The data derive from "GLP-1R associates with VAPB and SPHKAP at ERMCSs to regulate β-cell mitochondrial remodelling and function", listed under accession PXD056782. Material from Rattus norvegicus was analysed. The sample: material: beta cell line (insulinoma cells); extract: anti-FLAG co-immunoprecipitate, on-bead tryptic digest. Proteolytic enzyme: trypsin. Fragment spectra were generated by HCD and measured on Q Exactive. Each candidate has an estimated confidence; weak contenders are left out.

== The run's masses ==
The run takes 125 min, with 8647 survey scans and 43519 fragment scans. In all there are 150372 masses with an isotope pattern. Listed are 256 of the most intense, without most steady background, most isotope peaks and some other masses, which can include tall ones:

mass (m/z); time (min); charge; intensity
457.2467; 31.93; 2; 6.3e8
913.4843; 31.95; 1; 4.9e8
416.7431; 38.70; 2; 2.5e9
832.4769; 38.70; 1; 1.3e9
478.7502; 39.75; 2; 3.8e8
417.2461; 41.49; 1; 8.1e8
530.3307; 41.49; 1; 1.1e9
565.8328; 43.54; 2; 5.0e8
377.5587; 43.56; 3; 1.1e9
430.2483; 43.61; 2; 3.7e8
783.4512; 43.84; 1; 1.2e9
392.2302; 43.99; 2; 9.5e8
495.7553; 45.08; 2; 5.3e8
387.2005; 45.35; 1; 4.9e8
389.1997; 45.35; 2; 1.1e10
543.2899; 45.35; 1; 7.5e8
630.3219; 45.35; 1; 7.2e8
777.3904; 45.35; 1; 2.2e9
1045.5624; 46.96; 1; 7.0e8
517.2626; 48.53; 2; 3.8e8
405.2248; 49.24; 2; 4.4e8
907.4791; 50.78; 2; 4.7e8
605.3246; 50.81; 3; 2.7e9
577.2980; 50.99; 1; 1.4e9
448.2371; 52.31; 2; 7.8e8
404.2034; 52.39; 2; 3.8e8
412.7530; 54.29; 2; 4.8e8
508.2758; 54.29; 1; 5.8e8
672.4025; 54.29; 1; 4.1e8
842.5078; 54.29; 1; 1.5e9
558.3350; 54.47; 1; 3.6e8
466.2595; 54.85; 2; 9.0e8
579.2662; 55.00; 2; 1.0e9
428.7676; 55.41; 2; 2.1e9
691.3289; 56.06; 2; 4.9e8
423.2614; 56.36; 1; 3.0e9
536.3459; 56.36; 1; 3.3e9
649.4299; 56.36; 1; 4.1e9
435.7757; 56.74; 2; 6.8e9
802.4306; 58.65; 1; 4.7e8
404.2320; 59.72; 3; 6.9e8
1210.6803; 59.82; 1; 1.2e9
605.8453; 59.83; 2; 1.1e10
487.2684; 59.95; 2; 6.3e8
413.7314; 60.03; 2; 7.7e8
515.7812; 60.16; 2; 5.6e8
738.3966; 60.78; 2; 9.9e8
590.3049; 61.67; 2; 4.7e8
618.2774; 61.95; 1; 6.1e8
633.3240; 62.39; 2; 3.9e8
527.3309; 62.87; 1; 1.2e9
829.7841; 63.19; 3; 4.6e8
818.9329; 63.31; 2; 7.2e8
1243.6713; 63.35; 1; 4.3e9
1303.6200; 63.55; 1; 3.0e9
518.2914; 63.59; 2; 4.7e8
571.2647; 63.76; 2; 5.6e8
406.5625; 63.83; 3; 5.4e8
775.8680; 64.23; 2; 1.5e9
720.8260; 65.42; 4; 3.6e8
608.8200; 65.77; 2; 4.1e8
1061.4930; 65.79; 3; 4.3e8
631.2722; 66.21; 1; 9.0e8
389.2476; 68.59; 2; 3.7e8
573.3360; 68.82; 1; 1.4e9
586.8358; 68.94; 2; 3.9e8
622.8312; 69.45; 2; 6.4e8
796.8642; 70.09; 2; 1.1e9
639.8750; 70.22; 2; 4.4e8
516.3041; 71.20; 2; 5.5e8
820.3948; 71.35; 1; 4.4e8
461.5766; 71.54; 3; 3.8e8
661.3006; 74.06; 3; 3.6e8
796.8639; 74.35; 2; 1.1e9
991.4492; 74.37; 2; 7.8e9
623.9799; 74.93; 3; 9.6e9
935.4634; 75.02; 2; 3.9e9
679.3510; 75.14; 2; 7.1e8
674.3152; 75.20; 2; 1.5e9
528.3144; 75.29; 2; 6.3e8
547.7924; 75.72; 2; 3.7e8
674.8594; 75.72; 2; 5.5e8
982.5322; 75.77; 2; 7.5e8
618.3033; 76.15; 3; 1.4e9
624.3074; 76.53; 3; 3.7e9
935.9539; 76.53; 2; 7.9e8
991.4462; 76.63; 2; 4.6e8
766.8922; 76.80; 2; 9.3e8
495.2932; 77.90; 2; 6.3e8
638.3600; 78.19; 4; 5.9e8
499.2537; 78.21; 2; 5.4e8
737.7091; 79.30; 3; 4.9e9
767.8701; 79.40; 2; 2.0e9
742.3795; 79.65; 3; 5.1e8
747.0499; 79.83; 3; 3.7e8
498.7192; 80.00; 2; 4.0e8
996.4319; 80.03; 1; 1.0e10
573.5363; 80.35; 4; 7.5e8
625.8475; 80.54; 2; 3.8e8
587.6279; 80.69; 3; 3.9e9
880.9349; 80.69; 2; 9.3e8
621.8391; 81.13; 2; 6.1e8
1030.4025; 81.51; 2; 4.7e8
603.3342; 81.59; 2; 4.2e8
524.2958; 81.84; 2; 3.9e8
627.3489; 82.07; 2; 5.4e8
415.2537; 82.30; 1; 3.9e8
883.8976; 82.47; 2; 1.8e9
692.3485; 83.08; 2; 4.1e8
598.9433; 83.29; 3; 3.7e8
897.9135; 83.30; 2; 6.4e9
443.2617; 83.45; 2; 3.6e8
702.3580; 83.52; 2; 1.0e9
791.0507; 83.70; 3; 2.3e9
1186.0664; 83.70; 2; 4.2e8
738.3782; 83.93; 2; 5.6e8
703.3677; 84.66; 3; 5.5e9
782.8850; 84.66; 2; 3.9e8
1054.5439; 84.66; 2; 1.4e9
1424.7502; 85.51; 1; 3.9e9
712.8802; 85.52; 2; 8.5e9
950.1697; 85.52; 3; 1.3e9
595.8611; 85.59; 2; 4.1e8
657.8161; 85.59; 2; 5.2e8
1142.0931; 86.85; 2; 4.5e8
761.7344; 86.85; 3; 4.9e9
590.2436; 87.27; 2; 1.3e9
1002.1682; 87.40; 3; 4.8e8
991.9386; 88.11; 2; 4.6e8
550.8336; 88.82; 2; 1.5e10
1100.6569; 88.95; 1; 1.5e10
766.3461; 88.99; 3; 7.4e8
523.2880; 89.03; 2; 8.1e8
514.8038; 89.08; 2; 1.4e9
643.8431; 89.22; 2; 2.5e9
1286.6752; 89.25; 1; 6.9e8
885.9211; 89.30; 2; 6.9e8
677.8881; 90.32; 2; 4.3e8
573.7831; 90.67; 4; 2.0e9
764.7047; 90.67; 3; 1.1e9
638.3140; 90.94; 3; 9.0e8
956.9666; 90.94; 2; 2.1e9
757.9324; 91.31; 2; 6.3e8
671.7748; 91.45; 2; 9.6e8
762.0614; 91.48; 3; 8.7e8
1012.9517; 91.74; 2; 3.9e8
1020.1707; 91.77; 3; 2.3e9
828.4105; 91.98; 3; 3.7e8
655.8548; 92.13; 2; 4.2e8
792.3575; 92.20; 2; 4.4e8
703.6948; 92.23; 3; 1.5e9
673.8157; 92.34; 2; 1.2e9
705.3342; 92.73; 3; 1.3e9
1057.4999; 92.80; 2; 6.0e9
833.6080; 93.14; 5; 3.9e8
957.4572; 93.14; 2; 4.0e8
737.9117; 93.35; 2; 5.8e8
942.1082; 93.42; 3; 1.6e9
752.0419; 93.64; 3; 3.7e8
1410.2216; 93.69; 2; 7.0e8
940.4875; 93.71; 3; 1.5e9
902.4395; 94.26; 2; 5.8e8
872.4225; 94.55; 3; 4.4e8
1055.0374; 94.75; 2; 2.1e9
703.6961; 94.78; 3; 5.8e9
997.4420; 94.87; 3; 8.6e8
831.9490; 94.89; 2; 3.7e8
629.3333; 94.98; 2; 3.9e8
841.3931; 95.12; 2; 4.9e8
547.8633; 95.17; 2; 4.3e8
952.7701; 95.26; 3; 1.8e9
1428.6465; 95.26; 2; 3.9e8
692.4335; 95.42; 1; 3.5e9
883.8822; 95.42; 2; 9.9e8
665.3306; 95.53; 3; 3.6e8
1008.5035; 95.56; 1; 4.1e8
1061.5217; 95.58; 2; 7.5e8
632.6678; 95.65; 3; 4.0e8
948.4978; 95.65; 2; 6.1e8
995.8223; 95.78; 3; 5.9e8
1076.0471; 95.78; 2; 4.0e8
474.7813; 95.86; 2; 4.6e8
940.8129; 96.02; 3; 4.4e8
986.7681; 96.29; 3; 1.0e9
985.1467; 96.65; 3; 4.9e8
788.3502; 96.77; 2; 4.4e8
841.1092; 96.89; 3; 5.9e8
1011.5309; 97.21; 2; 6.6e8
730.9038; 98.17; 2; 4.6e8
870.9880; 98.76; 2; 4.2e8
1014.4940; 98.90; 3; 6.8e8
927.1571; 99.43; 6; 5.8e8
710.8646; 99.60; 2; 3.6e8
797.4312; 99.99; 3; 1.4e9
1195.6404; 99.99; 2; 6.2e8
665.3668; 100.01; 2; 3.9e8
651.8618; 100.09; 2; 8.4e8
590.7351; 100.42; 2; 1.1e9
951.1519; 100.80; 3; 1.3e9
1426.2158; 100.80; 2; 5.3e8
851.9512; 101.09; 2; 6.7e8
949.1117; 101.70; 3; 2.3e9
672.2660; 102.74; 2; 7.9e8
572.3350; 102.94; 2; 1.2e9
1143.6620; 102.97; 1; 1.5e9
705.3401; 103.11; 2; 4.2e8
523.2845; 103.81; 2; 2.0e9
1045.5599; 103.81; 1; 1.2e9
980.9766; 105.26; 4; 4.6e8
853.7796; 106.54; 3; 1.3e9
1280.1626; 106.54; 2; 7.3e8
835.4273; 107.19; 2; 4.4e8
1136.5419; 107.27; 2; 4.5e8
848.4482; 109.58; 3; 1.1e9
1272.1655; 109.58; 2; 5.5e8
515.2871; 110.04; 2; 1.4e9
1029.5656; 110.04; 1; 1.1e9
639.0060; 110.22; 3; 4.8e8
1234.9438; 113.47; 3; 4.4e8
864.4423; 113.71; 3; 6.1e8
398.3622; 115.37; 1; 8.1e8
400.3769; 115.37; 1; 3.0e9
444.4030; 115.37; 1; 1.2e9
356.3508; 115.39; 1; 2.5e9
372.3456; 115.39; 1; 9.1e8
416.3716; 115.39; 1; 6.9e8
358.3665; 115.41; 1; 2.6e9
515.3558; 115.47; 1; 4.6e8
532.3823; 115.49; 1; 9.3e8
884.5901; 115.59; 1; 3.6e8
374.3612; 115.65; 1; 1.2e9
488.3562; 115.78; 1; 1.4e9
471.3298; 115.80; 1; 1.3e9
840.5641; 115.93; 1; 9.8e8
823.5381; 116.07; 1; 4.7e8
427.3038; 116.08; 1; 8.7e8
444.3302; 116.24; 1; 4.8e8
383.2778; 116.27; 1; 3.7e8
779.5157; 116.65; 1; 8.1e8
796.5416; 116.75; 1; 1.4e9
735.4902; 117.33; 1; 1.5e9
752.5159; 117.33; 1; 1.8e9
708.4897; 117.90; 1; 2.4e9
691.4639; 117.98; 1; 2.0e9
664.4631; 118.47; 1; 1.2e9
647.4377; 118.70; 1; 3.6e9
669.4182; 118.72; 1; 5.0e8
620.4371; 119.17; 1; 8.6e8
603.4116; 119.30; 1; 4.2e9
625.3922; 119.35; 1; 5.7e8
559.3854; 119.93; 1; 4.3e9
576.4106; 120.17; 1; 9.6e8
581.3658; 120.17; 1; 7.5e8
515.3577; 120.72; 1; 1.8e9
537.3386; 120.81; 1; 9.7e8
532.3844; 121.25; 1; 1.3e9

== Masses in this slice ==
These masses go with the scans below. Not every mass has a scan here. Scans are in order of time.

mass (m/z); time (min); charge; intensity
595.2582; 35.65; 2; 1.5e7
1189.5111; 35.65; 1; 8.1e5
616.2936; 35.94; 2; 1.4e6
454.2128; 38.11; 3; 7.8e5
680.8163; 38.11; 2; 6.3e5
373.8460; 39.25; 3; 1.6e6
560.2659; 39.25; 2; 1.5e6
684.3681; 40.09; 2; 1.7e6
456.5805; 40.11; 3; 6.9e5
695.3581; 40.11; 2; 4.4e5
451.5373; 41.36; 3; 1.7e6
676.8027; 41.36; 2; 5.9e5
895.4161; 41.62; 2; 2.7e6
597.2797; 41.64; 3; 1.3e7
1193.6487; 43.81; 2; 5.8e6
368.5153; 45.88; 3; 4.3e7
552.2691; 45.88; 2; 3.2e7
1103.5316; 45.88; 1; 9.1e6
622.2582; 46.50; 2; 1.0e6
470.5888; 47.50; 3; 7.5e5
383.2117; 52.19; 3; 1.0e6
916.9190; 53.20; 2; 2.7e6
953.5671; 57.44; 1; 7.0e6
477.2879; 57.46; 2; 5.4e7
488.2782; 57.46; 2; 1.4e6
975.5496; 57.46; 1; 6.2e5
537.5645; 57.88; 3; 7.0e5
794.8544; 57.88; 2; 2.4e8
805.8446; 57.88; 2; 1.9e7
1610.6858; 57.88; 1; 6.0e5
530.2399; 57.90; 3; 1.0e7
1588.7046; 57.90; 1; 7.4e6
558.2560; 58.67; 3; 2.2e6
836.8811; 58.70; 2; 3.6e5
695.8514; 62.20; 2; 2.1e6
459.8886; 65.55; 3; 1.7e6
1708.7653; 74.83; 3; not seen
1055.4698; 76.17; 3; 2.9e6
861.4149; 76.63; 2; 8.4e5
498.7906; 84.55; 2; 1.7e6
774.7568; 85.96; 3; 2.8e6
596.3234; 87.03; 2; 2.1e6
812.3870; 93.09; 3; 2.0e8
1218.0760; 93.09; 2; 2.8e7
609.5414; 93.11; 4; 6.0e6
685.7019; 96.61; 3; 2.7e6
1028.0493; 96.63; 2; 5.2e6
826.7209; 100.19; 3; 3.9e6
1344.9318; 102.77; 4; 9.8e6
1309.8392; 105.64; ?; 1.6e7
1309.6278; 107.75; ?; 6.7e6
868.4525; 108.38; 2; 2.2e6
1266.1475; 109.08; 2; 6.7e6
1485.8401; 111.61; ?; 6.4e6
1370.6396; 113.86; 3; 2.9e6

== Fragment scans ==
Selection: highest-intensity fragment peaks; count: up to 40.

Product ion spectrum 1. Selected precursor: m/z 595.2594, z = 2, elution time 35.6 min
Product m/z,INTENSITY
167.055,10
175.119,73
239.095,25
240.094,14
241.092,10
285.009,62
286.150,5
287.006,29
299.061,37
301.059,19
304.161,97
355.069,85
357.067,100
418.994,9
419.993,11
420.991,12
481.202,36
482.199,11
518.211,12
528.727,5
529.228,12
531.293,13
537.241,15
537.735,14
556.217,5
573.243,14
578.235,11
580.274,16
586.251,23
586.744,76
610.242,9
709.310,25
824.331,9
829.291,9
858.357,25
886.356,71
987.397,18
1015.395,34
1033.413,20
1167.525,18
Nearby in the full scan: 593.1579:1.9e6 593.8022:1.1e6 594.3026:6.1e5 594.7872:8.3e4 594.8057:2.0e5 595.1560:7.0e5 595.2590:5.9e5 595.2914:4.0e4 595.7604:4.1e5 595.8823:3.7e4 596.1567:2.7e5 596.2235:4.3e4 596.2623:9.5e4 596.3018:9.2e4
What each peak is:
ion	m/z
y1	175.119
y2	304.161
y4	580.274
y5	709.310
b4	481.202
b5	610.242
b7	886.356
b8	1015.395
y2-H2O	286.150
y6-NH3	829.291
y8-H2O 2+	529.228
a7	858.357
a8	987.397
prec-H2O 2+	586.251
prec-NH3 2+	586.744
Suggested sequence: NTKDEFEER with a sodium ion in place of a proton (+21.982 Da); the site is not settled
Match confidence: strong, 90%

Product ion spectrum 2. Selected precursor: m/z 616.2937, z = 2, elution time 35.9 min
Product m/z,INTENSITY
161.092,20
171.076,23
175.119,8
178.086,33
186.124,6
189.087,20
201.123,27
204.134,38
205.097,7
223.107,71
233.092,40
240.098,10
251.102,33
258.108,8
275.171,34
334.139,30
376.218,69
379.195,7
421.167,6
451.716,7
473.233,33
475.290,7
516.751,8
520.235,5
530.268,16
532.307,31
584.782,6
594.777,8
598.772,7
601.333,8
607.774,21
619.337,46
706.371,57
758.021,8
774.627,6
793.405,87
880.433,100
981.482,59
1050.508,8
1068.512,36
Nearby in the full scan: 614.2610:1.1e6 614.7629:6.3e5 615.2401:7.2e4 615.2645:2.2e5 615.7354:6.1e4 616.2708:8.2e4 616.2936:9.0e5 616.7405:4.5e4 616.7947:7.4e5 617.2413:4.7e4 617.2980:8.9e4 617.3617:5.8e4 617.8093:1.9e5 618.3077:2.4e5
What each peak is:
ion	m/z
y2	204.134
y3	275.171
y4	376.218
y5	475.290
y6	532.307
y7	619.337
y8	706.371
y9	793.405
y10	880.433
y11	981.482
y12	1068.512
b2	251.102
y2-H2O	186.124
y7-H2O	601.333
y12-H2O	1050.508
b2-H2O	233.092
b3-H2O	334.139
b4-H2O	421.167
a2	223.107
prec-NH3 2+	607.774
internal-ST-CO	161.092
internal-ST-H2O	171.076
internal-ST	189.087
internal-VT	201.123
Suggested sequence: YSTSSSSGVTAGK
Match confidence: very strong, 99%

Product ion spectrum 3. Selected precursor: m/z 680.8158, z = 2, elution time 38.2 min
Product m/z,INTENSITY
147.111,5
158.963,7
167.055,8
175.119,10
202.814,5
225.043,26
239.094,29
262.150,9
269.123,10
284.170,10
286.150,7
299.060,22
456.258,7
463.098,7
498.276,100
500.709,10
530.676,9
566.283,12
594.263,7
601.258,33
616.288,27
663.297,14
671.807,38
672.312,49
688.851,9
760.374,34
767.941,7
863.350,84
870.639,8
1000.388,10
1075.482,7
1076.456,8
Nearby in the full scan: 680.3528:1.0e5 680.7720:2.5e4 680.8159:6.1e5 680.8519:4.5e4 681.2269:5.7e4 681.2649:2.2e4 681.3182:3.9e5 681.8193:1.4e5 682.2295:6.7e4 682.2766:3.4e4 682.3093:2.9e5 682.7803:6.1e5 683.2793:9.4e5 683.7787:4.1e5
What each peak is:
ion	m/z
y1	175.119
y2	262.150
y4	498.276
y6	760.374
y9	1075.482
y10 2+	616.288
b2	286.150
b5	601.258
b7	863.350
b8 2+	500.709
b2-NH3	269.123
prec-H2O 2+	671.807
prec-H2O 2+ isotope	672.312
Suggested sequence: ERAEDFDHVSR
Match confidence: very strong, 99%

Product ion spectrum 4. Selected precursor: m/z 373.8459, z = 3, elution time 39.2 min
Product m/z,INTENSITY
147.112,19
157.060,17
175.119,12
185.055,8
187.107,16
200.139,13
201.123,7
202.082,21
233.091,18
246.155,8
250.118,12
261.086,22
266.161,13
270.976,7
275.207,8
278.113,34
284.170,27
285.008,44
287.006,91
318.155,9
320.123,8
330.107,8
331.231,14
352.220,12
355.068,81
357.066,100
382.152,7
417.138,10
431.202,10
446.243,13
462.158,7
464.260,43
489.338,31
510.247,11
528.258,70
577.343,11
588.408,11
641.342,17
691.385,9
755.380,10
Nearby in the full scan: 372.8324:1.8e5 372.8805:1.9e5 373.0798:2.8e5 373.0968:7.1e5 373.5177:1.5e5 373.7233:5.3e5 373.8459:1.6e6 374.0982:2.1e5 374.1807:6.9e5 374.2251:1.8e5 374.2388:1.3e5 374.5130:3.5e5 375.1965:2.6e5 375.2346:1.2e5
What each peak is:
ion	m/z
y1	147.112
y2	284.170
y3	431.202
y4	528.258
y5	641.342
y6	755.380
b2	202.082
y2-H2O	266.161
y4-CH4SO	464.260
y4-H2O	510.247
y5-CH4SO	577.343
y6-CH4SO	691.385
b2-NH3	185.055
b4-NH3	462.158
internal-PM(+15.99)H	382.152
Suggested sequence: SNYNLPM(+15.99)HK
Match confidence: very strong, 99%

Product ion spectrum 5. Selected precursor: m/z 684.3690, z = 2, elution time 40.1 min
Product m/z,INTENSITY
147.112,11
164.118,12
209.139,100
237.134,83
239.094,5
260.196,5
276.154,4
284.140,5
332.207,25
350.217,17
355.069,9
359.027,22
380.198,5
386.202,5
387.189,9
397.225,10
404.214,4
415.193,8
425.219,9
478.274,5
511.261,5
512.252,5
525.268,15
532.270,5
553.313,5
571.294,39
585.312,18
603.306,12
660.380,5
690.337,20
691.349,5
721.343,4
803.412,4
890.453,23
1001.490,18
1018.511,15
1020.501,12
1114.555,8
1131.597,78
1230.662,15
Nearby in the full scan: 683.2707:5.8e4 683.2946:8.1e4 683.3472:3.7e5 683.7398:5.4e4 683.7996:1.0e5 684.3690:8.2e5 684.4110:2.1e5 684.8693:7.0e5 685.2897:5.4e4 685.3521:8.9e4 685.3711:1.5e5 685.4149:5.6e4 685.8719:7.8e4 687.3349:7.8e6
What each peak is:
ion	m/z
y1	147.112
y2	276.154
y3	404.214
y4	532.270
y5	603.306
y6	690.337
y8	890.453
y9	1018.511
y10	1131.597
y11	1230.662
b2	237.134
b3	350.217
b4	478.274
y3-H2O	386.202
y3-NH3	387.189
y9-NH3	1001.490
b3-H2O	332.207
b6-H2O	660.380
a2	209.139
internal-SAQQ	415.193
Suggested sequence: HVIQSISAQQEK
Match confidence: very strong, 99%

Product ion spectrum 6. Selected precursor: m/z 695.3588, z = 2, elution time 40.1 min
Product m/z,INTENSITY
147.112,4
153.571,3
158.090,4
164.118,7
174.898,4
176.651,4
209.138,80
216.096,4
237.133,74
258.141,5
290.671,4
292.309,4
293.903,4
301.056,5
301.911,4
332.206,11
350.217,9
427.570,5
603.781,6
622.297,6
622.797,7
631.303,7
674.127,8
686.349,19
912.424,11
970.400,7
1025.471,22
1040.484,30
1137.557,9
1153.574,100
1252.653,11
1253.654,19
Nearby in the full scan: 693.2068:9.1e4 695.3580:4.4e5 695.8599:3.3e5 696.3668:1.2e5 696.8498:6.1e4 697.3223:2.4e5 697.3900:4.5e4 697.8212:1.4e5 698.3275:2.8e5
What each peak is:
ion	m/z
y1	147.112
y8	912.424
y9	1040.484
y10	1153.574
y11	1252.653
b2	237.133
b3	350.217
b11 2+	622.297
b3-H2O	332.206
a2	209.138
prec-H2O 2+	686.349
internal-QS	216.096
b11 2+ isotope	622.797
Suggested sequence: HVIQSISAQQEK and a sodium ion in place of a proton (+21.982 Da), position not fixed by the fragments
Match confidence: weak, 40%
Runners-up: something else - weak, 60%

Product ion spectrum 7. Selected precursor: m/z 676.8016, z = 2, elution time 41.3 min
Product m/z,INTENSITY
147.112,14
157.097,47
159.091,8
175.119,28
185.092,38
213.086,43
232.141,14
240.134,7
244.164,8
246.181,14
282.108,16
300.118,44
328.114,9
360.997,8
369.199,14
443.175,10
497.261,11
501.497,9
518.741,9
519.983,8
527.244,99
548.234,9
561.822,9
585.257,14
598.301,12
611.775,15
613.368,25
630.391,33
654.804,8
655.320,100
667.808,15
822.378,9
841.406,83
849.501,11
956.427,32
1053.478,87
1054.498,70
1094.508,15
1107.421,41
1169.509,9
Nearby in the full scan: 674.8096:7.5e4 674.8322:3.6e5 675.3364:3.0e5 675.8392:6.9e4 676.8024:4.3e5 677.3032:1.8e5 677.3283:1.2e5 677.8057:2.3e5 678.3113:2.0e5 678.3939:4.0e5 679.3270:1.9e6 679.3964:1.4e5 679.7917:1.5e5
What each peak is:
ion	m/z
y1	175.119
y2	232.141
y3	369.199
y4	497.261
y5	598.301
y6	655.320
y7	841.406
y8	956.427
y9	1053.478
y9 2+	527.244
b2	185.092
b3	300.118
y9-NH3 2+	518.741
b3-H2O	282.108
a2	157.097
prec-H2O 2+	667.808
internal-PD	213.086
internal-DPD	328.114
Imm-W	159.091
Suggested sequence: SPDPDWGTQHGR
Match confidence: very strong, 99%

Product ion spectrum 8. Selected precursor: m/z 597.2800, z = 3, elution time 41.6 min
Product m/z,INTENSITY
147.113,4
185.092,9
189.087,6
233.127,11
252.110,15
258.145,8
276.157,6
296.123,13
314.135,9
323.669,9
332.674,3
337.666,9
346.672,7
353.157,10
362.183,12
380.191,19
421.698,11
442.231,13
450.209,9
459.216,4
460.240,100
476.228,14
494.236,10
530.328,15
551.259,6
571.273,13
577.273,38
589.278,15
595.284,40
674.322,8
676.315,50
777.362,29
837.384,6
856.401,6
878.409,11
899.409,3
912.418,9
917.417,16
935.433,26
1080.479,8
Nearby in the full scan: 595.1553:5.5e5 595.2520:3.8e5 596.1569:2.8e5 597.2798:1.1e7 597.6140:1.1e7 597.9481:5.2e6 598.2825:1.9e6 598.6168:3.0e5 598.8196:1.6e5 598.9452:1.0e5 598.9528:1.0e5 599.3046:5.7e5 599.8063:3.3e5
What each peak is:
ion	m/z
y1	147.113
y2	276.157
y4	460.240
y5	589.278
y6	676.315
y7	777.362
y8	878.409
y9	935.433
b3	380.191
b4	494.236
b5	595.284
b6 2+	346.672
b8	912.418
y2-H2O	258.145
y4-H2O	442.231
y5-H2O	571.273
y9-H2O	917.417
y9-H2O 2+	459.216
y10-H2O	1080.479
b3-H2O	362.183
b4-H2O	476.228
b5-H2O	577.273
b6-H2O	674.322
b6-H2O 2+	337.666
b7-H2O	837.384
internal-PS	185.092
internal-TS	189.087
internal-HN	252.110
internal-SEP-H2O	296.123
internal-SEP	314.135
internal-HNT	353.157
internal-HNTP	450.209
Suggested sequence: ELHNTPYGTTSEPSEK
Match confidence: very strong, 99%

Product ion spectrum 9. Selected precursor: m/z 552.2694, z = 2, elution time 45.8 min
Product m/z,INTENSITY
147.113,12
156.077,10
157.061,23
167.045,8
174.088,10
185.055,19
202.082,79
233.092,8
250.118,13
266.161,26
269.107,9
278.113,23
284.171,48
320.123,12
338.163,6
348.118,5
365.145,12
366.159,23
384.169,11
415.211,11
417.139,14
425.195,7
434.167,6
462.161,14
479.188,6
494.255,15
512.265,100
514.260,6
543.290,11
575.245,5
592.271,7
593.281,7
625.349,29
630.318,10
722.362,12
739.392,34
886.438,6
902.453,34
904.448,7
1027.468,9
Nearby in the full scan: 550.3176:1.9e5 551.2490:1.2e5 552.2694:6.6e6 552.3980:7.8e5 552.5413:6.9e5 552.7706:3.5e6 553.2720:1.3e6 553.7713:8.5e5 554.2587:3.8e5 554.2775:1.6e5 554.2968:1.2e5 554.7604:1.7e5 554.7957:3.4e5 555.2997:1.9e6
Against scan 4, the neutral mass is about 15.99 Da lighter. Shared peaks include that scan's b2, y1 and y2. Moved by the same mass: that scan's y3 to 415.211, y4 to 512.265, y5 to 625.349, y6 to 739.392.
What each peak is:
ion	m/z
y1	147.113
y2	284.171
y3	415.211
y4	512.265
y5	625.349
y6	739.392
y7	902.453
b2	202.082
b3	365.145
b4	479.188
b5	592.271
y2-H2O	266.161
y4-H2O	494.255
y6-NH3	722.362
b2-NH3	185.055
b3-NH3	348.118
b4-NH3	462.161
b5-NH3	575.245
a2	174.088
internal-NY-CO	250.118
internal-MH	269.107
internal-NY	278.113
internal-PMH	366.159
Suggested sequence: SNYNLPMHK
Match confidence: very strong, 99%

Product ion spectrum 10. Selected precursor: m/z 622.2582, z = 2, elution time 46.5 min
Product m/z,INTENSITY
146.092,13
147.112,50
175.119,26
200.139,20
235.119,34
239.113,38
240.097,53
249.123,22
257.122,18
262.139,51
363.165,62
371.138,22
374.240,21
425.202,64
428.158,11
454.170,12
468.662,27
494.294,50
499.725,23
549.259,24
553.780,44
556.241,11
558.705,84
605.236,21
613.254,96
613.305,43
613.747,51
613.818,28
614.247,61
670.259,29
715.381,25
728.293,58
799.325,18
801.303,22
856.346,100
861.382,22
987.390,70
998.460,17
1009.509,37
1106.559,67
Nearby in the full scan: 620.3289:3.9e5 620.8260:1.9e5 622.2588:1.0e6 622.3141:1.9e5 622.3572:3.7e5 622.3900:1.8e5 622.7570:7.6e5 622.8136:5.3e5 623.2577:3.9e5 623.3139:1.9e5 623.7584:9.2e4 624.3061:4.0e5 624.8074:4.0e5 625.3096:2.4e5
What each peak is:
ion	m/z
y1	147.112
y2	262.139
y3	425.202
y4	556.241
y6	728.293
y7	799.325
y8	856.346
y9	987.390
b2	257.122
b2-H2O	239.113
b2-NH3	240.097
b3-NH3	371.138
b4-NH3	428.158
b7-H2O	670.259
b8-H2O	801.303
prec-NH3 2+	613.747
prec-NH3 2+ isotope	614.247
Suggested sequence: QQMGADGMYDK
Match confidence: very strong, 99%

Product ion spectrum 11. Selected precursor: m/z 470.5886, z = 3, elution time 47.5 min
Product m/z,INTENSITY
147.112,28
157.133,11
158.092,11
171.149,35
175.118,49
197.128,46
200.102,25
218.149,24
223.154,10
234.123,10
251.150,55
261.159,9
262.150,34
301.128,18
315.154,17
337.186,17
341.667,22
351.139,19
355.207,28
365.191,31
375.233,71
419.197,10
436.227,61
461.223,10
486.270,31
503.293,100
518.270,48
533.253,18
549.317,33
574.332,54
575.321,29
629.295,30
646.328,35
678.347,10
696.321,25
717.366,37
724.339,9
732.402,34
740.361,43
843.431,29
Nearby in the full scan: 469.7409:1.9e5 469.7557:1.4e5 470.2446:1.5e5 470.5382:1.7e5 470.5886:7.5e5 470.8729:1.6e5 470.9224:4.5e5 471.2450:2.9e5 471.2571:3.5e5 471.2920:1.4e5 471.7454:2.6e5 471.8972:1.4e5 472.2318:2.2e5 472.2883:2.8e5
What each peak is:
ion	m/z
y1	175.118
y2	262.150
y3	375.233
y4	503.293
y5	574.332
y7	732.402
b2	251.150
b3	365.191
b4	436.227
b5	549.317
b6	678.347
b10 2+	518.270
y1-NH3	158.092
y4-NH3	486.270
y8-H2O	843.431
b4-NH3	419.197
b7-H2O	717.366
a2	223.154
internal-AQ	200.102
Suggested sequence: LHNAIEGTAQLSR
Match confidence: very strong, 99%

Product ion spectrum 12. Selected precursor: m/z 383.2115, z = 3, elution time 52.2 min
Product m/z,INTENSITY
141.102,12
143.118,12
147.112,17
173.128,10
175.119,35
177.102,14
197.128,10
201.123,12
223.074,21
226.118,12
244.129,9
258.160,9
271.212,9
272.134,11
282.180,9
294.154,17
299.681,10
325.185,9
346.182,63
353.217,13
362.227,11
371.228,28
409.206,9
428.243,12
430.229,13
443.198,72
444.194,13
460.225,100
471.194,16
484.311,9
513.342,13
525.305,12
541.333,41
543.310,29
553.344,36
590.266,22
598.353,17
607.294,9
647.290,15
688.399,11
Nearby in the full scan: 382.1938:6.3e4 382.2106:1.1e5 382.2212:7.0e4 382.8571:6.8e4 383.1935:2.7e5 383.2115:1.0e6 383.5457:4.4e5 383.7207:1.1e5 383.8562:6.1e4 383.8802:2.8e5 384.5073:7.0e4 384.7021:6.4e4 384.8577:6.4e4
What each peak is:
ion	m/z
y1	175.119
y3	346.182
y4	460.225
y5	607.294
b3	371.228
b4	484.311
b5	541.333
b6	688.399
y2-NH3	272.134
y4-NH3	443.198
y5-NH3	590.266
y6-NH3	647.290
b3-H2O	353.217
a5	513.342
Suggested sequence: KLEIGFNGNR
Match confidence: very strong, 99%

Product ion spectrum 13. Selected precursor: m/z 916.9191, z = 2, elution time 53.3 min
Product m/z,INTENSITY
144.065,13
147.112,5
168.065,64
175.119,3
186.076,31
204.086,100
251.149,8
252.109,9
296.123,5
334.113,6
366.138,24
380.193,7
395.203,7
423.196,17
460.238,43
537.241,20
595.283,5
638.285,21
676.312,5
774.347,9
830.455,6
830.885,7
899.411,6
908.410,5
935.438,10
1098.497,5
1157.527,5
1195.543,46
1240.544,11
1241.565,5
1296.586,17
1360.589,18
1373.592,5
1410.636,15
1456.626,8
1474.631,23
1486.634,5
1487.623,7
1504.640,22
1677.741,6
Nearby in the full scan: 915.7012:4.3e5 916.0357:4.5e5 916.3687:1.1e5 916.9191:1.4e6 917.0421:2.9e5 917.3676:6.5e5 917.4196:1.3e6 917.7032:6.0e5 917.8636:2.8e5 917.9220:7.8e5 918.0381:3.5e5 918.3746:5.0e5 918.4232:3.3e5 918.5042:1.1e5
Relative to scan 8, the neutral mass is about 43.01 Da heavier. The peaks in common include that scan's y1, y4, y6 and y9. Shifted by that mass: that scan's b3 to 423.196, b4 to 537.241, b5 to 638.285.
What each peak is:
ion	m/z
y1	147.112
y4	460.238
y6	676.312
y9	935.438
y10	1098.497
y11	1195.543
y12	1296.586
y13	1410.636
y14 2+	774.347
y15 2+	830.885
b3	423.196
b4	537.241
b5	638.285
b10	1157.527
b12	1373.592
a3	395.203
prec-NH3 2+	908.410
Suggested sequence: (+43.01)-ELHNTPYGTTSEPSEK
Match confidence: moderate, 80%
Runners-up: something else - very weak, 20%

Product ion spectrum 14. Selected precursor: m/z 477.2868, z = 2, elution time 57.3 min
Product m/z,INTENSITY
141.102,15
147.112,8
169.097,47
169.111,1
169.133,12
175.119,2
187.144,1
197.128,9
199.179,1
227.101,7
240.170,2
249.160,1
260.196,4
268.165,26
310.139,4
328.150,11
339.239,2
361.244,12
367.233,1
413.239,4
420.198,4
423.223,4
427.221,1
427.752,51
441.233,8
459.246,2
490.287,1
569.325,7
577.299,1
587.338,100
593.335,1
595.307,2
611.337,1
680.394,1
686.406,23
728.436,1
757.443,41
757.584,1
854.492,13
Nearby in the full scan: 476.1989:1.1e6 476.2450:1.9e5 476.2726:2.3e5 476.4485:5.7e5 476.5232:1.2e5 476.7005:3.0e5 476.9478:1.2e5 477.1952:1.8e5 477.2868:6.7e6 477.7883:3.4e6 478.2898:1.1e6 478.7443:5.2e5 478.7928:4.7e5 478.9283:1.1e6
What each peak is:
ion	m/z
y1	147.112
y2	260.196
y3	361.244
y4	490.287
y5	587.338
y6	686.406
y7	757.443
y8	854.492
y8 2+	427.752
b2	197.128
b3	268.165
b4	367.233
y5-H2O	569.325
a2	169.133
a3	240.170
a4	339.239
internal-PA-CO	141.102
internal-PA	169.097
internal-PE	227.101
internal-PET-H2O	310.139
internal-PET	328.150
internal-VPET	427.221
internal-PETL	441.233
internal-PAVPET	595.307
Suggested sequence: VPAVPETLK
Match confidence: very strong, 99%

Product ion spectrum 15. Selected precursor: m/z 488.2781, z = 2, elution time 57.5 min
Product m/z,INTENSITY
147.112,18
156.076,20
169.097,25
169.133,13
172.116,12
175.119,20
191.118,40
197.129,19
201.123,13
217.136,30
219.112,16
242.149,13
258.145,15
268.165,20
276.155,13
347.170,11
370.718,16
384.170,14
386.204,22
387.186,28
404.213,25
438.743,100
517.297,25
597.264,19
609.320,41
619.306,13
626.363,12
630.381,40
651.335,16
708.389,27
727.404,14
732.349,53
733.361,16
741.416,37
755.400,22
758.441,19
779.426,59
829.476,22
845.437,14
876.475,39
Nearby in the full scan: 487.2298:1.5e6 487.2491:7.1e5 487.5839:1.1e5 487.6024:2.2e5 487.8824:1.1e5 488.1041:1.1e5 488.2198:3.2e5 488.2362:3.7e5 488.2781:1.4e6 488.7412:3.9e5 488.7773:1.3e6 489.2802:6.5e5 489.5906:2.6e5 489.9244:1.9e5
Compared with scan 14, the neutral mass is about 21.98 Da heavier. The peaks in common include that scan's b2, b3 and y1. Shifted by that mass, divided by the ion's charge: that scan's y5 to 609.320, y6 to 708.389, y7 to 779.426, y8 to 876.475, y8 2+ to 438.743.
What each peak is:
ion	m/z
y1	147.112
y5	609.320
y6	708.389
y7	779.426
y8	876.475
y8 2+	438.743
b2	197.129
b3	268.165
a2	169.133
Suggested sequence: VPAVPETLK plus a sodium ion in place of a proton (+21.982 Da), site not determined
Match confidence: strong, 90%

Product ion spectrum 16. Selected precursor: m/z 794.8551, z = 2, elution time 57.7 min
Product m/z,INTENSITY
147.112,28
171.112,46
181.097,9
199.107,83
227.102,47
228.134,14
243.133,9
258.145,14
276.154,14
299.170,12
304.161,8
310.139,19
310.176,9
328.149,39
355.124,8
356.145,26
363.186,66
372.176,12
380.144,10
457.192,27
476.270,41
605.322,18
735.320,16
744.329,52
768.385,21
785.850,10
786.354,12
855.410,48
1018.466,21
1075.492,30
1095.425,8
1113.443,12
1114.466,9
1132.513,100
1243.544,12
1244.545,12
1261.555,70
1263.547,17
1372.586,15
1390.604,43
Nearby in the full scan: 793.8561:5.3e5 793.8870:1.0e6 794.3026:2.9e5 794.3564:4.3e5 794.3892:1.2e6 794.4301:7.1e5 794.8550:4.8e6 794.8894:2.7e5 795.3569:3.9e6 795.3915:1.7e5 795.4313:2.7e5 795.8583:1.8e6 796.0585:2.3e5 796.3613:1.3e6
What each peak is:
ion	m/z
y1	147.112
y2	276.154
y3	363.186
y4	476.270
y7	855.410
y8	1018.466
y9	1075.492
y10	1132.513
y11	1261.555
y12	1390.604
y13 2+	744.329
b2	199.107
b3	328.149
b4	457.192
b10	1113.443
y2-H2O	258.145
y11-H2O	1243.544
y12-H2O	1372.586
y13-H2O 2+	735.320
b2-H2O	181.097
b3-H2O	310.139
b10-H2O	1095.425
a2	171.112
prec-H2O 2+	785.850
internal-PE	227.102
internal-EI	243.133
internal-PEE	356.145
internal-SYE	380.144
prec-H2O 2+ isotope	786.354
y11-H2O isotope	1244.545
Suggested sequence: TPEEGGYSYEISEK
Match confidence: very strong, 99%

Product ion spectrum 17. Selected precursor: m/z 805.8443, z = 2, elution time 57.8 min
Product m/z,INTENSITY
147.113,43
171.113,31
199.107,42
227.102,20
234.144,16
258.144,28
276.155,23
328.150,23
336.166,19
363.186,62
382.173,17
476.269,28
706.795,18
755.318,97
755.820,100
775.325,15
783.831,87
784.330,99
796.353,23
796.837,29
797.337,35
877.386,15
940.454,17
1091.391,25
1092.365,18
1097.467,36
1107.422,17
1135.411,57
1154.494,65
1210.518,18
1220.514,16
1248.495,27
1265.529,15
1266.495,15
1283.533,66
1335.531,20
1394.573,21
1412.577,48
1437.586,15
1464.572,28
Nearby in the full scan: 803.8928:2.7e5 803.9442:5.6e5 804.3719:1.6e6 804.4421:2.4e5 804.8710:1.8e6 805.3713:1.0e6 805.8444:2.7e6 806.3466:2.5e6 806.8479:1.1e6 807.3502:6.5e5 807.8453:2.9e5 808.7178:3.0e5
Compared with scan 16, this peptide measures about 21.98 Da heavier. The peaks in common include scan 16's b2, b3, y1, y2, y3 and y4. Moved by the same mass: that scan's b10 to 1135.411, y7 to 877.386, y9 to 1097.467, y10 to 1154.494, y11 to 1283.533.
What each peak is:
ion	m/z
y1	147.113
y2	276.155
y3	363.186
y4	476.269
y7	877.386
y9	1097.467
y10	1154.494
y11	1283.533
y12	1412.577
y12 2+	706.795
y13 2+	755.318
b2	199.107
b3	328.150
b10	1135.411
b11	1248.495
b12	1335.531
b13	1464.572
y2-H2O	258.144
y11-H2O	1265.529
y11-NH3	1266.495
y12-H2O	1394.573
a2	171.113
a10	1107.422
prec-H2O 2+	796.837
prec-NH3 2+	797.337
internal-PE	227.102
y13 2+ isotope	755.820
Suggested sequence: TPEEGGYSYEISEK + a sodium ion in place of a proton (+21.982 Da) (site open)
Match confidence: strong, 90%

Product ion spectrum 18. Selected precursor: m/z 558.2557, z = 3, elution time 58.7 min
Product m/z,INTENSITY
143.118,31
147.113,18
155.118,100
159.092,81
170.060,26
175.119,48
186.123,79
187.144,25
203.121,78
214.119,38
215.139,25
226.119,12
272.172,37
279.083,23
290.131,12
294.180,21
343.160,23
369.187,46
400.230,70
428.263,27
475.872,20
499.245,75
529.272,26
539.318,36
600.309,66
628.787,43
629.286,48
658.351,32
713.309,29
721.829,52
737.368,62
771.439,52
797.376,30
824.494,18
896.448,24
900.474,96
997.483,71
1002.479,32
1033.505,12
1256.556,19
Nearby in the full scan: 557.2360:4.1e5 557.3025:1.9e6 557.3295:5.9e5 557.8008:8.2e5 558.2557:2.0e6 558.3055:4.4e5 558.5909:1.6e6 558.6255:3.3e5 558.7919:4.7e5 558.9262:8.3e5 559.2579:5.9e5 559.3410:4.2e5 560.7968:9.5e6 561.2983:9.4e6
What each peak is:
ion	m/z
y1	175.119
y3	400.230
y4	529.272
y5	600.309
y6	737.368
y6 2+	369.187
y8	997.483
y8 2+	499.245
y11	1256.556
y11 2+	628.787
y12 2+	721.829
y12-NH3 2+	713.309
a2	203.121
internal-PQ	226.119
Imm-W	159.092
y11 2+ isotope	629.286
Suggested sequence: VMWGSDPYHAEPQR
Match confidence: very strong, 99%

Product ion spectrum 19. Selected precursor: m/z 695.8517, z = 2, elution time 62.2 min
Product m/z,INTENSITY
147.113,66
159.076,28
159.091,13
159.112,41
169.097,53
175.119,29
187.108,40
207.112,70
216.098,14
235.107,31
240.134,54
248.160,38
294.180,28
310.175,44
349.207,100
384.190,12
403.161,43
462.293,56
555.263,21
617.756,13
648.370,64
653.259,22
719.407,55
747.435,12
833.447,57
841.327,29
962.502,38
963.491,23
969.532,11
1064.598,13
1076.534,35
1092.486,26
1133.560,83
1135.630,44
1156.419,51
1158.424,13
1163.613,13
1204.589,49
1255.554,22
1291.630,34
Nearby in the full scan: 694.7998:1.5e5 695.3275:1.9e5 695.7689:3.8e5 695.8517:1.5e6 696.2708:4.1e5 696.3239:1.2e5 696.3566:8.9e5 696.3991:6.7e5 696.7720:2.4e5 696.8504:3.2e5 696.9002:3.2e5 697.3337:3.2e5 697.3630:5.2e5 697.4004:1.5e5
What each peak is:
ion	m/z
y1	147.113
y2	248.160
y3	349.207
y4	462.293
y5	648.370
y6	719.407
y7	833.447
y8	962.502
y9	1076.534
y10	1133.560
y11	1204.589
y12	1291.630
b2	187.108
b2-H2O	169.097
b3-H2O	240.134
a2	159.112
internal-SA	159.076
internal-SAG	216.098
Imm-W	159.091
Suggested sequence: VSAGNENAWLTTK
Match confidence: very strong, 99%

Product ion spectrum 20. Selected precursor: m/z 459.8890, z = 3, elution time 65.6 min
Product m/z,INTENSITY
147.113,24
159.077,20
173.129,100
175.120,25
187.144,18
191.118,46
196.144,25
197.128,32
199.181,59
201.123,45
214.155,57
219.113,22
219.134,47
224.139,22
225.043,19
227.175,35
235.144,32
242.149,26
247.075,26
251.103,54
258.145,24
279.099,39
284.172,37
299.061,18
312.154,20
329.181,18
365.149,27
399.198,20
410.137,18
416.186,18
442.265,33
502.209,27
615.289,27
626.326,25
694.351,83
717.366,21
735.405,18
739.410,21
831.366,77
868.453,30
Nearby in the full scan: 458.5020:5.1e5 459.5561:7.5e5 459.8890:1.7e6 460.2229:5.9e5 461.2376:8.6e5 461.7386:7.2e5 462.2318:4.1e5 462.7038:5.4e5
What each peak is:
ion	m/z
y1	147.113
y3	365.149
y4	502.209
y5	615.289
y7	831.366
y7 2+	416.186
Suggested sequence: GAFASLSELHCDK
Match confidence: strong, 90%
Likely co-fragmented peptide: MDYVEINIDHK (3+), giving b2 247.075, y2 284.172, y3 399.198, b3 410.137, y5 626.326, y6 739.410, y7 868.453

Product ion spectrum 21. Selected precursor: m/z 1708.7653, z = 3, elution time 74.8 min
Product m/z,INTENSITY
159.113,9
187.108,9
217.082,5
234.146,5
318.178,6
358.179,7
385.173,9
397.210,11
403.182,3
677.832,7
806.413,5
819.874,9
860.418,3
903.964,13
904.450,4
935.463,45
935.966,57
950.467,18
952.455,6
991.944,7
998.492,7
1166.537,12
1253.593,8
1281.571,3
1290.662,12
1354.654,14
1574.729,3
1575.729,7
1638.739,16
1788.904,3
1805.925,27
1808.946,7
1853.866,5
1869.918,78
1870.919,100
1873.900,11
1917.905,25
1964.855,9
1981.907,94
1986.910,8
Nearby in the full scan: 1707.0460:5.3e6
What each peak is: nothing assigned
Suggested sequence: no confident match

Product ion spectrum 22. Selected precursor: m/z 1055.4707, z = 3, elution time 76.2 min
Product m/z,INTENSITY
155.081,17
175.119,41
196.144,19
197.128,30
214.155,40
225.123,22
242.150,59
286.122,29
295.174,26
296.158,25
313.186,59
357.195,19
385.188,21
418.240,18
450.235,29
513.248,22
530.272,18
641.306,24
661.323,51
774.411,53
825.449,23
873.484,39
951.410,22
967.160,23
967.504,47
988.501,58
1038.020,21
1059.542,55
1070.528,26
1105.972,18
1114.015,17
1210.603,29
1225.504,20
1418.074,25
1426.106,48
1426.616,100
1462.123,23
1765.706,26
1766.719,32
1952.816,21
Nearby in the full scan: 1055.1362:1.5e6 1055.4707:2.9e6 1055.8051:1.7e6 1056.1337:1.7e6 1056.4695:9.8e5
What each peak is:
ion	m/z
y1	175.119
y3	418.240
y5	661.323
y6	774.411
y7	873.484
y9	1059.542
y9 2+	530.272
b2	225.123
b3	296.158
b5	450.235
y26-H2O 2+	1426.106
y27-NH3 2+	1462.123
a2	197.128
internal-PG	155.081
internal-PGM	286.122
internal-PGMV	385.188
internal-PGMVQ	513.248
internal-PGMVQQ	641.306
y26-H2O 2+ isotope	1426.616
Suggested sequence: (-17.03)-QLAPGMVQQM(+15.99)QSVCSDCNGEGEVINEKDR
Match confidence: moderate, 65%
Runners-up: (-17.03)-QLAPGM(+15.99)VQQMQSVCSDCNGEGEVINEKDR - very weak, 25%
The doubt is over which residue is modified.

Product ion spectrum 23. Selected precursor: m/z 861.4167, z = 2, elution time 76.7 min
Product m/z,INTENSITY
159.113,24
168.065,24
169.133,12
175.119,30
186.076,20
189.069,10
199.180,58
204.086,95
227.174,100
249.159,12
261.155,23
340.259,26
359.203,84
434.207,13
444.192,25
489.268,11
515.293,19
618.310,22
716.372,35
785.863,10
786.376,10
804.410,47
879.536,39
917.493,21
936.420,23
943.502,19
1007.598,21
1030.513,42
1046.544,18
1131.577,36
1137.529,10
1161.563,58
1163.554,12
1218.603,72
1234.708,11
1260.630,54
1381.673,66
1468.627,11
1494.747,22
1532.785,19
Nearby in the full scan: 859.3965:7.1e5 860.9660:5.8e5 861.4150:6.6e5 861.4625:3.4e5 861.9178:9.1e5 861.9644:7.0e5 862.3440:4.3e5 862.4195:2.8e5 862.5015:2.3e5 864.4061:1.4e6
What each peak is:
ion	m/z
y2	261.155
y4	489.268
y5	618.310
y7	804.410
y8	917.493
y9	1046.544
y10	1161.563
y11	1260.630
b2	189.069
b5-H2O	444.192
Suggested sequence: MGSSVVDEISVEEVNK
Match confidence: very strong, 99%

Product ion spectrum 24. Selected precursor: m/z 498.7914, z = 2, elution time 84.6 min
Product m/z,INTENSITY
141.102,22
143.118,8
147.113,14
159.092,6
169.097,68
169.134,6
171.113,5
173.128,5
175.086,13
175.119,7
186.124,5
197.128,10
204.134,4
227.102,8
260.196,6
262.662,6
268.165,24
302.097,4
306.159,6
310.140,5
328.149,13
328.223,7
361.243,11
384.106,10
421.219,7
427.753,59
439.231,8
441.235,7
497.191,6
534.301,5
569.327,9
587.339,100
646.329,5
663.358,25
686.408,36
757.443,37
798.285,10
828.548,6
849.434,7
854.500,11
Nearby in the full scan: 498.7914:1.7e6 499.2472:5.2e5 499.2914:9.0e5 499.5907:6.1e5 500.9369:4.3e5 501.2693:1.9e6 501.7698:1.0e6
Relative to scan 14, this peptide measures about 43.01 Da heavier. Recurring here: that scan's y1, y2, y3, y5, y6, y7, y8 and y8 2+.
What each peak is:
ion	m/z
y1	147.113
y2	260.196
y3	361.243
y5	587.339
y6	686.408
y7	757.443
y8	854.500
y8 2+	427.753
y5-H2O	569.327
internal-PA-CO	141.102
internal-AV-CO	143.118
internal-PA	169.097
internal-VP-CO	169.134
internal-AV	171.113
internal-VP	197.128
internal-PE	227.102
internal-PAV	268.165
internal-PET-H2O	310.140
internal-PET	328.149
internal-PETL	441.235
Suggested sequence: (+43.01)-VPAVPETLK
Match confidence: strong, 85%
Runners-up: something else - very weak, 15%

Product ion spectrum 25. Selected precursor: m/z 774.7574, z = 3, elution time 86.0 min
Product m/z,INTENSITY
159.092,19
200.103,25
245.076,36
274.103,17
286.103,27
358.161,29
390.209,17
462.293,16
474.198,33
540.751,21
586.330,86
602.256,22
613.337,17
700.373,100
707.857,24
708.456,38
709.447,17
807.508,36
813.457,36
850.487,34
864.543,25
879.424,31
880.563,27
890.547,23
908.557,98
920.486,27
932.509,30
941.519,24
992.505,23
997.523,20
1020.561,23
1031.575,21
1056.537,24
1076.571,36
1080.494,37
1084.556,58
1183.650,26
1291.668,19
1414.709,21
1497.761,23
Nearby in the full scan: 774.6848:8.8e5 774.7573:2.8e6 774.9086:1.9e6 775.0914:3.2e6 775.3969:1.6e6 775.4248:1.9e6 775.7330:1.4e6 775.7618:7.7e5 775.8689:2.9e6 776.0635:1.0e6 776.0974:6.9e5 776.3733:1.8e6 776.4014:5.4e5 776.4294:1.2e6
What each peak is:
ion	m/z
y3	390.209
y5	586.330
y6	700.373
y7	813.457
y8	941.519
y9	1056.537
y13	1414.709
y13 2+	707.857
b7	807.508
b8	908.557
b8-H2O	890.547
a8	880.563
internal-PGGFD	474.198
internal-PGGFDQ	602.256
Suggested sequence: RPVILEVTPGGFDQINPVTNR
Match confidence: strong, 90%

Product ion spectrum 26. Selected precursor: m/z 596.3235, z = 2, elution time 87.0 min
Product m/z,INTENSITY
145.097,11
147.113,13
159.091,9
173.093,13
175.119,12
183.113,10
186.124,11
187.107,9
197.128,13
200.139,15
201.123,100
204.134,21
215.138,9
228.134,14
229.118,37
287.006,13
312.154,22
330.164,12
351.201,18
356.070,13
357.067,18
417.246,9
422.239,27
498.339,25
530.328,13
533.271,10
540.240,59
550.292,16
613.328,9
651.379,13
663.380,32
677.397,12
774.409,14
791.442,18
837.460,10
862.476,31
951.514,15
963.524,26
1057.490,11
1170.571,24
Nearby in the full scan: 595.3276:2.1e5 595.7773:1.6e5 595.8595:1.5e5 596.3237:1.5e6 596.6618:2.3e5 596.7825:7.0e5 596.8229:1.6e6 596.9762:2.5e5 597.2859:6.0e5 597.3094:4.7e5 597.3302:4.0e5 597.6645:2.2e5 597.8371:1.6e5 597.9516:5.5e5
What each peak is:
ion	m/z
y1	147.113
y2	204.134
y3	351.201
y4	422.239
y5	550.292
y6	663.380
y7	791.442
y8	862.476
y9	963.524
b2	229.118
b3	330.164
y2-H2O	186.124
y2-NH3	187.107
y5-NH3	533.271
y7-NH3	774.409
b3-H2O	312.154
a2	201.123
internal-TA-CO	145.097
internal-TA	173.093
internal-LT-H2O	197.128
internal-LT	215.138
Suggested sequence: DLTAQIQAFGK
Match confidence: very strong, 99%

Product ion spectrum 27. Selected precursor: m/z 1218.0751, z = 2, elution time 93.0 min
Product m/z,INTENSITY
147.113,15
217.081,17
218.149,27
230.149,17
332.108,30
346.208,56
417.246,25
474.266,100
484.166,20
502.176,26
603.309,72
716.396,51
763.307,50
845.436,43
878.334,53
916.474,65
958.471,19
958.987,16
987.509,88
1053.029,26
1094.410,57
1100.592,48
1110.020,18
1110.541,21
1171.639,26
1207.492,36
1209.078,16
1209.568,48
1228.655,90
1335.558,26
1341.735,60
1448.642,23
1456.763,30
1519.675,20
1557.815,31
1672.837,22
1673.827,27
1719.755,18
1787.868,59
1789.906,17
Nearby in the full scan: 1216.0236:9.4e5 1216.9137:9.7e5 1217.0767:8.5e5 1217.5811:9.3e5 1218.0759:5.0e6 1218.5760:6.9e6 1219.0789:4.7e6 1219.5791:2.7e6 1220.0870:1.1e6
What each peak is:
ion	m/z
y1	147.113
y2	218.149
y4	346.208
y5	417.246
y6	474.266
y7	603.309
y8	716.396
y9	845.436
y10	916.474
y11	987.509
y12	1100.592
y13	1171.639
y14	1228.655
y15	1341.735
y16	1456.763
y17	1557.815
y18	1672.837
y19	1787.868
b2	217.081
b3	332.108
b7	763.307
b8	878.334
b10	1094.410
b11	1207.492
b13	1335.558
b14	1448.642
b15	1519.675
b17	1719.755
b5-H2O	502.176
prec-H2O 2+	1209.078
prec-NH3 2+	1209.568
internal-TK	230.149
y18 isotope	1673.827
Suggested sequence: SEDSTKDDTDLGALAAEIEGAGAAK
Match confidence: very strong, 99%

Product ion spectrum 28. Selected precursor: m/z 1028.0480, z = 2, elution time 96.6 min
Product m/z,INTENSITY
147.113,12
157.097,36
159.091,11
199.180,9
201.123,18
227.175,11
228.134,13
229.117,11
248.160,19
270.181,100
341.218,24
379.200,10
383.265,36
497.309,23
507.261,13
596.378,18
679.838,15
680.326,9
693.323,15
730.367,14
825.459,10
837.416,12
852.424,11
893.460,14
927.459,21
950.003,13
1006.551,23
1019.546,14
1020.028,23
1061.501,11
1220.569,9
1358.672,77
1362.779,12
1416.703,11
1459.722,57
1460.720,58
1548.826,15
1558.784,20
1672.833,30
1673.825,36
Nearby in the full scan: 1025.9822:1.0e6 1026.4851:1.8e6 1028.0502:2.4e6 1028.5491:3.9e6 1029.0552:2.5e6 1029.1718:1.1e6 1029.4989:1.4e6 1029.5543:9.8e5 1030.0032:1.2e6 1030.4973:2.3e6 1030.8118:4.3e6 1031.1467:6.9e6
What each peak is:
ion	m/z
y1	147.113
y2	248.160
y3	379.200
y4	507.261
y6	693.323
y9	1061.501
y12	1358.672
y12 2+	679.838
y13	1459.722
y13 2+	730.367
y14	1558.784
y15	1672.833
y16 2+	893.460
y17 2+	950.003
b1	157.097
b2	270.181
b3	383.265
b4	497.309
b5	596.378
b12	1362.779
b14	1548.826
prec-NH3 2+	1019.546
internal-LL-CO	199.180
internal-VT	201.123
internal-LL	227.175
internal-LN	228.134
internal-LLN	341.218
y13 isotope	1460.720
y15 isotope	1673.825
Suggested sequence: (+43.01)-LLLNVTPTVRPDADQMTK
Match confidence: strong, 90%

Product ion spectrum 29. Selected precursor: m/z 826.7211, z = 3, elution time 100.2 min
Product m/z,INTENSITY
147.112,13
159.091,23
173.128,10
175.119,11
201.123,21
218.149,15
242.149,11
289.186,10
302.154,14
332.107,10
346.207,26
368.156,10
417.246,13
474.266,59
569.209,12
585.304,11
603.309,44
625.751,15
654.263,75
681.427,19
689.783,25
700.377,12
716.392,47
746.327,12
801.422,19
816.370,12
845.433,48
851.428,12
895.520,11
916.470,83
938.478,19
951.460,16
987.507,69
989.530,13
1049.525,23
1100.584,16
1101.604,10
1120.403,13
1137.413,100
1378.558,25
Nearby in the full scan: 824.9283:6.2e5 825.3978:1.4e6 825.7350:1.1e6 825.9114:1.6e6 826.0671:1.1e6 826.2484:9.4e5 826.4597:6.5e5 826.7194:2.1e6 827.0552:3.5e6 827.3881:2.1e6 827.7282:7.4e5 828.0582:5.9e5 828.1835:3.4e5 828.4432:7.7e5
Against scan 27, the neutral mass is about 43.01 Da heavier. The peaks in common include scan 27's y5, y6, y7, y8, y9, y10, y11 and y12. Moved by the same mass: scan 27's b10 to 1137.413, b13 to 1378.558.
What each peak is:
ion	m/z
y1	147.112
y2	218.149
y3	289.186
y4	346.207
y5	417.246
y6	474.266
y7	603.309
y7 2+	302.154
y8	716.392
y9	845.433
y10	916.470
y11	987.507
y12	1100.584
b10	1137.413
b10 2+	569.209
b11 2+	625.751
b12 2+	654.263
b13	1378.558
b13 2+	689.783
b14 2+	746.327
y2-NH3	201.123
internal-LGA	242.149
internal-EDS	332.107
Suggested sequence: (+43.01)-SEDSTKDDTDLGALAAEIEGAGAAK
Match confidence: weak, 55%
Runners-up: SEDSTK(+43.01)DDTDLGALAAEIEGAGAAK - very weak, 20%; something else - very weak, 25%
The doubt is over which residue is modified.

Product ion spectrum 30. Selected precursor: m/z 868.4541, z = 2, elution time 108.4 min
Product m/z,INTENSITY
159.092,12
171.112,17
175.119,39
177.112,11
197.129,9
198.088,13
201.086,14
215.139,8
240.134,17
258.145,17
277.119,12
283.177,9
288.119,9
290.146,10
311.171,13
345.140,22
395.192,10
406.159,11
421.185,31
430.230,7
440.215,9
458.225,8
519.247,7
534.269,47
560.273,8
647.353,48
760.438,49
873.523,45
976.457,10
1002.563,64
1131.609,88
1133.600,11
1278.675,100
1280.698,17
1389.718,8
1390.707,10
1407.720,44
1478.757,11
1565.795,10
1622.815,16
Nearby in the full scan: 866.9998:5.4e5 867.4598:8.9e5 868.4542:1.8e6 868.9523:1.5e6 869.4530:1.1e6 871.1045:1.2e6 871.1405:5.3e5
What each peak is:
ion	m/z
y1	175.119
y2	290.146
y3	421.185
y4	534.269
y5	647.353
y6	760.438
y7	873.523
y8	1002.563
y9	1131.609
y10	1278.675
y11	1407.720
y12	1478.757
y13	1565.795
y14	1622.815
b2	171.112
b3	258.145
b5	458.225
b9	976.457
y11-H2O	1389.718
b3-H2O	240.134
b4-H2O	311.171
b5-H2O	440.215
a5	430.230
internal-AE	201.086
internal-EF	277.119
internal-SAE	288.119
internal-GSAE	345.140
internal-EFE	406.159
internal-FEEL	519.247
Suggested sequence: IGSAEFEELLLLMDR
Match confidence: very strong, 99%

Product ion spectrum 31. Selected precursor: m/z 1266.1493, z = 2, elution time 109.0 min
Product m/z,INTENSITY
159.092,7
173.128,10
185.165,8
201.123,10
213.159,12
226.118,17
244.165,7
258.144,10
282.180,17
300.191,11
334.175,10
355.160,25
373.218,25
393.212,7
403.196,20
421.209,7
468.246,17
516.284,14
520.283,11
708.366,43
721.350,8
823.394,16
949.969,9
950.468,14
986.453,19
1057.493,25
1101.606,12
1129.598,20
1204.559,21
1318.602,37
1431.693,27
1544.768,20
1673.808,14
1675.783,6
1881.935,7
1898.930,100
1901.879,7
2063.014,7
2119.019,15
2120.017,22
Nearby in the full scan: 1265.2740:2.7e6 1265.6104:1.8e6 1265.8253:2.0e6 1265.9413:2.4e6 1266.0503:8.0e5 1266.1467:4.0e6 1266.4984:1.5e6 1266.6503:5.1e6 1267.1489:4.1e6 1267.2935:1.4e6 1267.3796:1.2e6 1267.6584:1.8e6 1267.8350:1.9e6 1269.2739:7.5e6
What each peak is:
ion	m/z
y3	373.218
y4	520.283
y6	708.366
y7	823.394
y8	986.453
y9	1057.493
y10	1204.559
y11	1318.602
y12	1431.693
y13	1544.768
y14	1673.808
y16	1898.930
y16 2+	949.969
y18	2119.019
b2	213.159
b3	300.191
b3-H2O	282.180
a2	185.165
internal-SI-CO	173.128
internal-SI	201.123
internal-PQ	226.118
internal-SIG	258.144
internal-IGY	334.175
internal-PQE	355.160
internal-SIGY	421.209
internal-PQEL	468.246
y16 2+ isotope	950.468
y18 isotope	2120.017
Suggested sequence: LVSIGYPQELLNFAYDSTFPTR
Match confidence: very strong, 99%

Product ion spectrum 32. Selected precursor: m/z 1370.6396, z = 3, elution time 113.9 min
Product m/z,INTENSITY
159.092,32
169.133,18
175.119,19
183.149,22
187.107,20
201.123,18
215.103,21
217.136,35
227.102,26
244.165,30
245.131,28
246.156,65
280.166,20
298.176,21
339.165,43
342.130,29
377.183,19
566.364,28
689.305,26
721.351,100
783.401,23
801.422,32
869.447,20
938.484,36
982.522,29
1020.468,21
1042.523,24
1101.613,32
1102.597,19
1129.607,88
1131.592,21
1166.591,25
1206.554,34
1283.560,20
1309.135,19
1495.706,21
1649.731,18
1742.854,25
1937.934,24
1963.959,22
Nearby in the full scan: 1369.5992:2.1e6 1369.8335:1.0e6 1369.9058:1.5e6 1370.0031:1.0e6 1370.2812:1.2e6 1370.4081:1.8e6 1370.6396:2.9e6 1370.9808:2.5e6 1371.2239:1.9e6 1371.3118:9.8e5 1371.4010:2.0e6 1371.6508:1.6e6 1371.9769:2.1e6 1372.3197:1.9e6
What each peak is: nothing assigned
Suggested sequence: unknown

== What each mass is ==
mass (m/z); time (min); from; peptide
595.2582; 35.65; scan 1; NTKDEFEER and a sodium ion in place of a proton (+21.982 Da), position not fixed by the fragments
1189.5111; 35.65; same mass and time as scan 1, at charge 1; NTKDEFEER with a sodium ion in place of a proton (+21.982 Da) (unlocalised)
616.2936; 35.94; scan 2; YSTSSSSGVTAGK
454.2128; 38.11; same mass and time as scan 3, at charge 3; ERAEDFDHVSR
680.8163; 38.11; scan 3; ERAEDFDHVSR
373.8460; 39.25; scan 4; SNYNLPM(+15.99)HK
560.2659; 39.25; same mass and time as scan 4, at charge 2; SNYNLPM(+15.99)HK
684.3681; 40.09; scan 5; HVIQSISAQQEK
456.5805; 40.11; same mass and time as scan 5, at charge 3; HVIQSISAQQEK
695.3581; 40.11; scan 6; HVIQSISAQQEK with a sodium ion in place of a proton (+21.982 Da) (unlocalised) (only a guess)
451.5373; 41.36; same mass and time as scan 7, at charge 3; SPDPDWGTQHGR
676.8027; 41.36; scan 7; SPDPDWGTQHGR
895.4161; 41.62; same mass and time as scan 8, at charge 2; ELHNTPYGTTSEPSEK
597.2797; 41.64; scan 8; ELHNTPYGTTSEPSEK
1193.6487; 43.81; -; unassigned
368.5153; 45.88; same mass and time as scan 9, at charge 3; SNYNLPMHK
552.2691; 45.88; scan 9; SNYNLPMHK
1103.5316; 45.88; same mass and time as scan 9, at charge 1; SNYNLPMHK
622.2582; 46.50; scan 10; QQMGADGMYDK
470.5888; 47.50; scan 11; LHNAIEGTAQLSR
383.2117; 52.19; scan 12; KLEIGFNGNR
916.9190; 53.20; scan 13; (+43.01)-ELHNTPYGTTSEPSEK (uncertain)
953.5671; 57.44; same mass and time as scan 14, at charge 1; VPAVPETLK
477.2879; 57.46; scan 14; VPAVPETLK
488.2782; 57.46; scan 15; VPAVPETLK with a sodium ion in place of a proton (+21.982 Da); the site is not settled
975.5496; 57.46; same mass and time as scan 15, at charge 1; VPAVPETLK with a sodium ion in place of a proton (+21.982 Da); the site is not settled
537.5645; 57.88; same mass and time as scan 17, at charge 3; TPEEGGYSYEISEK + a sodium ion in place of a proton (+21.982 Da) (site open)
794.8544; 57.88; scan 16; TPEEGGYSYEISEK
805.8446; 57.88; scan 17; TPEEGGYSYEISEK with a sodium ion in place of a proton (+21.982 Da); the site is not settled
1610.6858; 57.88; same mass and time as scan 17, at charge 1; TPEEGGYSYEISEK with a sodium ion in place of a proton (+21.982 Da); the site is not settled
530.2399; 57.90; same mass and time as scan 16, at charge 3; TPEEGGYSYEISEK
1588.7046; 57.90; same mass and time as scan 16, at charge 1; TPEEGGYSYEISEK
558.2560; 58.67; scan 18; VMWGSDPYHAEPQR
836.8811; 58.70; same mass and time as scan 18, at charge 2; VMWGSDPYHAEPQR
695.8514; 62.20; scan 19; VSAGNENAWLTTK
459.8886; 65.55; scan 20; GAFASLSELHCDK
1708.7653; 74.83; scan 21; unassigned
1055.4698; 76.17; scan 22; (-17.03)-QLAPGMVQQM(+15.99)QSVCSDCNGEGEVINEKDR (site uncertain)
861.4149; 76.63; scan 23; MGSSVVDEISVEEVNK
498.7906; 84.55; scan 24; (+43.01)-VPAVPETLK
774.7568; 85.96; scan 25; RPVILEVTPGGFDQINPVTNR
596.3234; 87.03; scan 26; DLTAQIQAFGK
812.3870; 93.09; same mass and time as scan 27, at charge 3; SEDSTKDDTDLGALAAEIEGAGAAK
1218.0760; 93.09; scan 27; SEDSTKDDTDLGALAAEIEGAGAAK
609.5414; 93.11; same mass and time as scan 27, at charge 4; SEDSTKDDTDLGALAAEIEGAGAAK
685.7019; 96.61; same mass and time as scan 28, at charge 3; (+43.01)-LLLNVTPTVRPDADQMTK
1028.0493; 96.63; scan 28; (+43.01)-LLLNVTPTVRPDADQMTK
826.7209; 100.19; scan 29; (+43.01)-SEDSTKDDTDLGALAAEIEGAGAAK (uncertain)
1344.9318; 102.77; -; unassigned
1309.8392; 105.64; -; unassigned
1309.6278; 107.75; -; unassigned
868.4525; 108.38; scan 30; IGSAEFEELLLLMDR
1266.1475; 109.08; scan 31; LVSIGYPQELLNFAYDSTFPTR
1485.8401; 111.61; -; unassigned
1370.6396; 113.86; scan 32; unassigned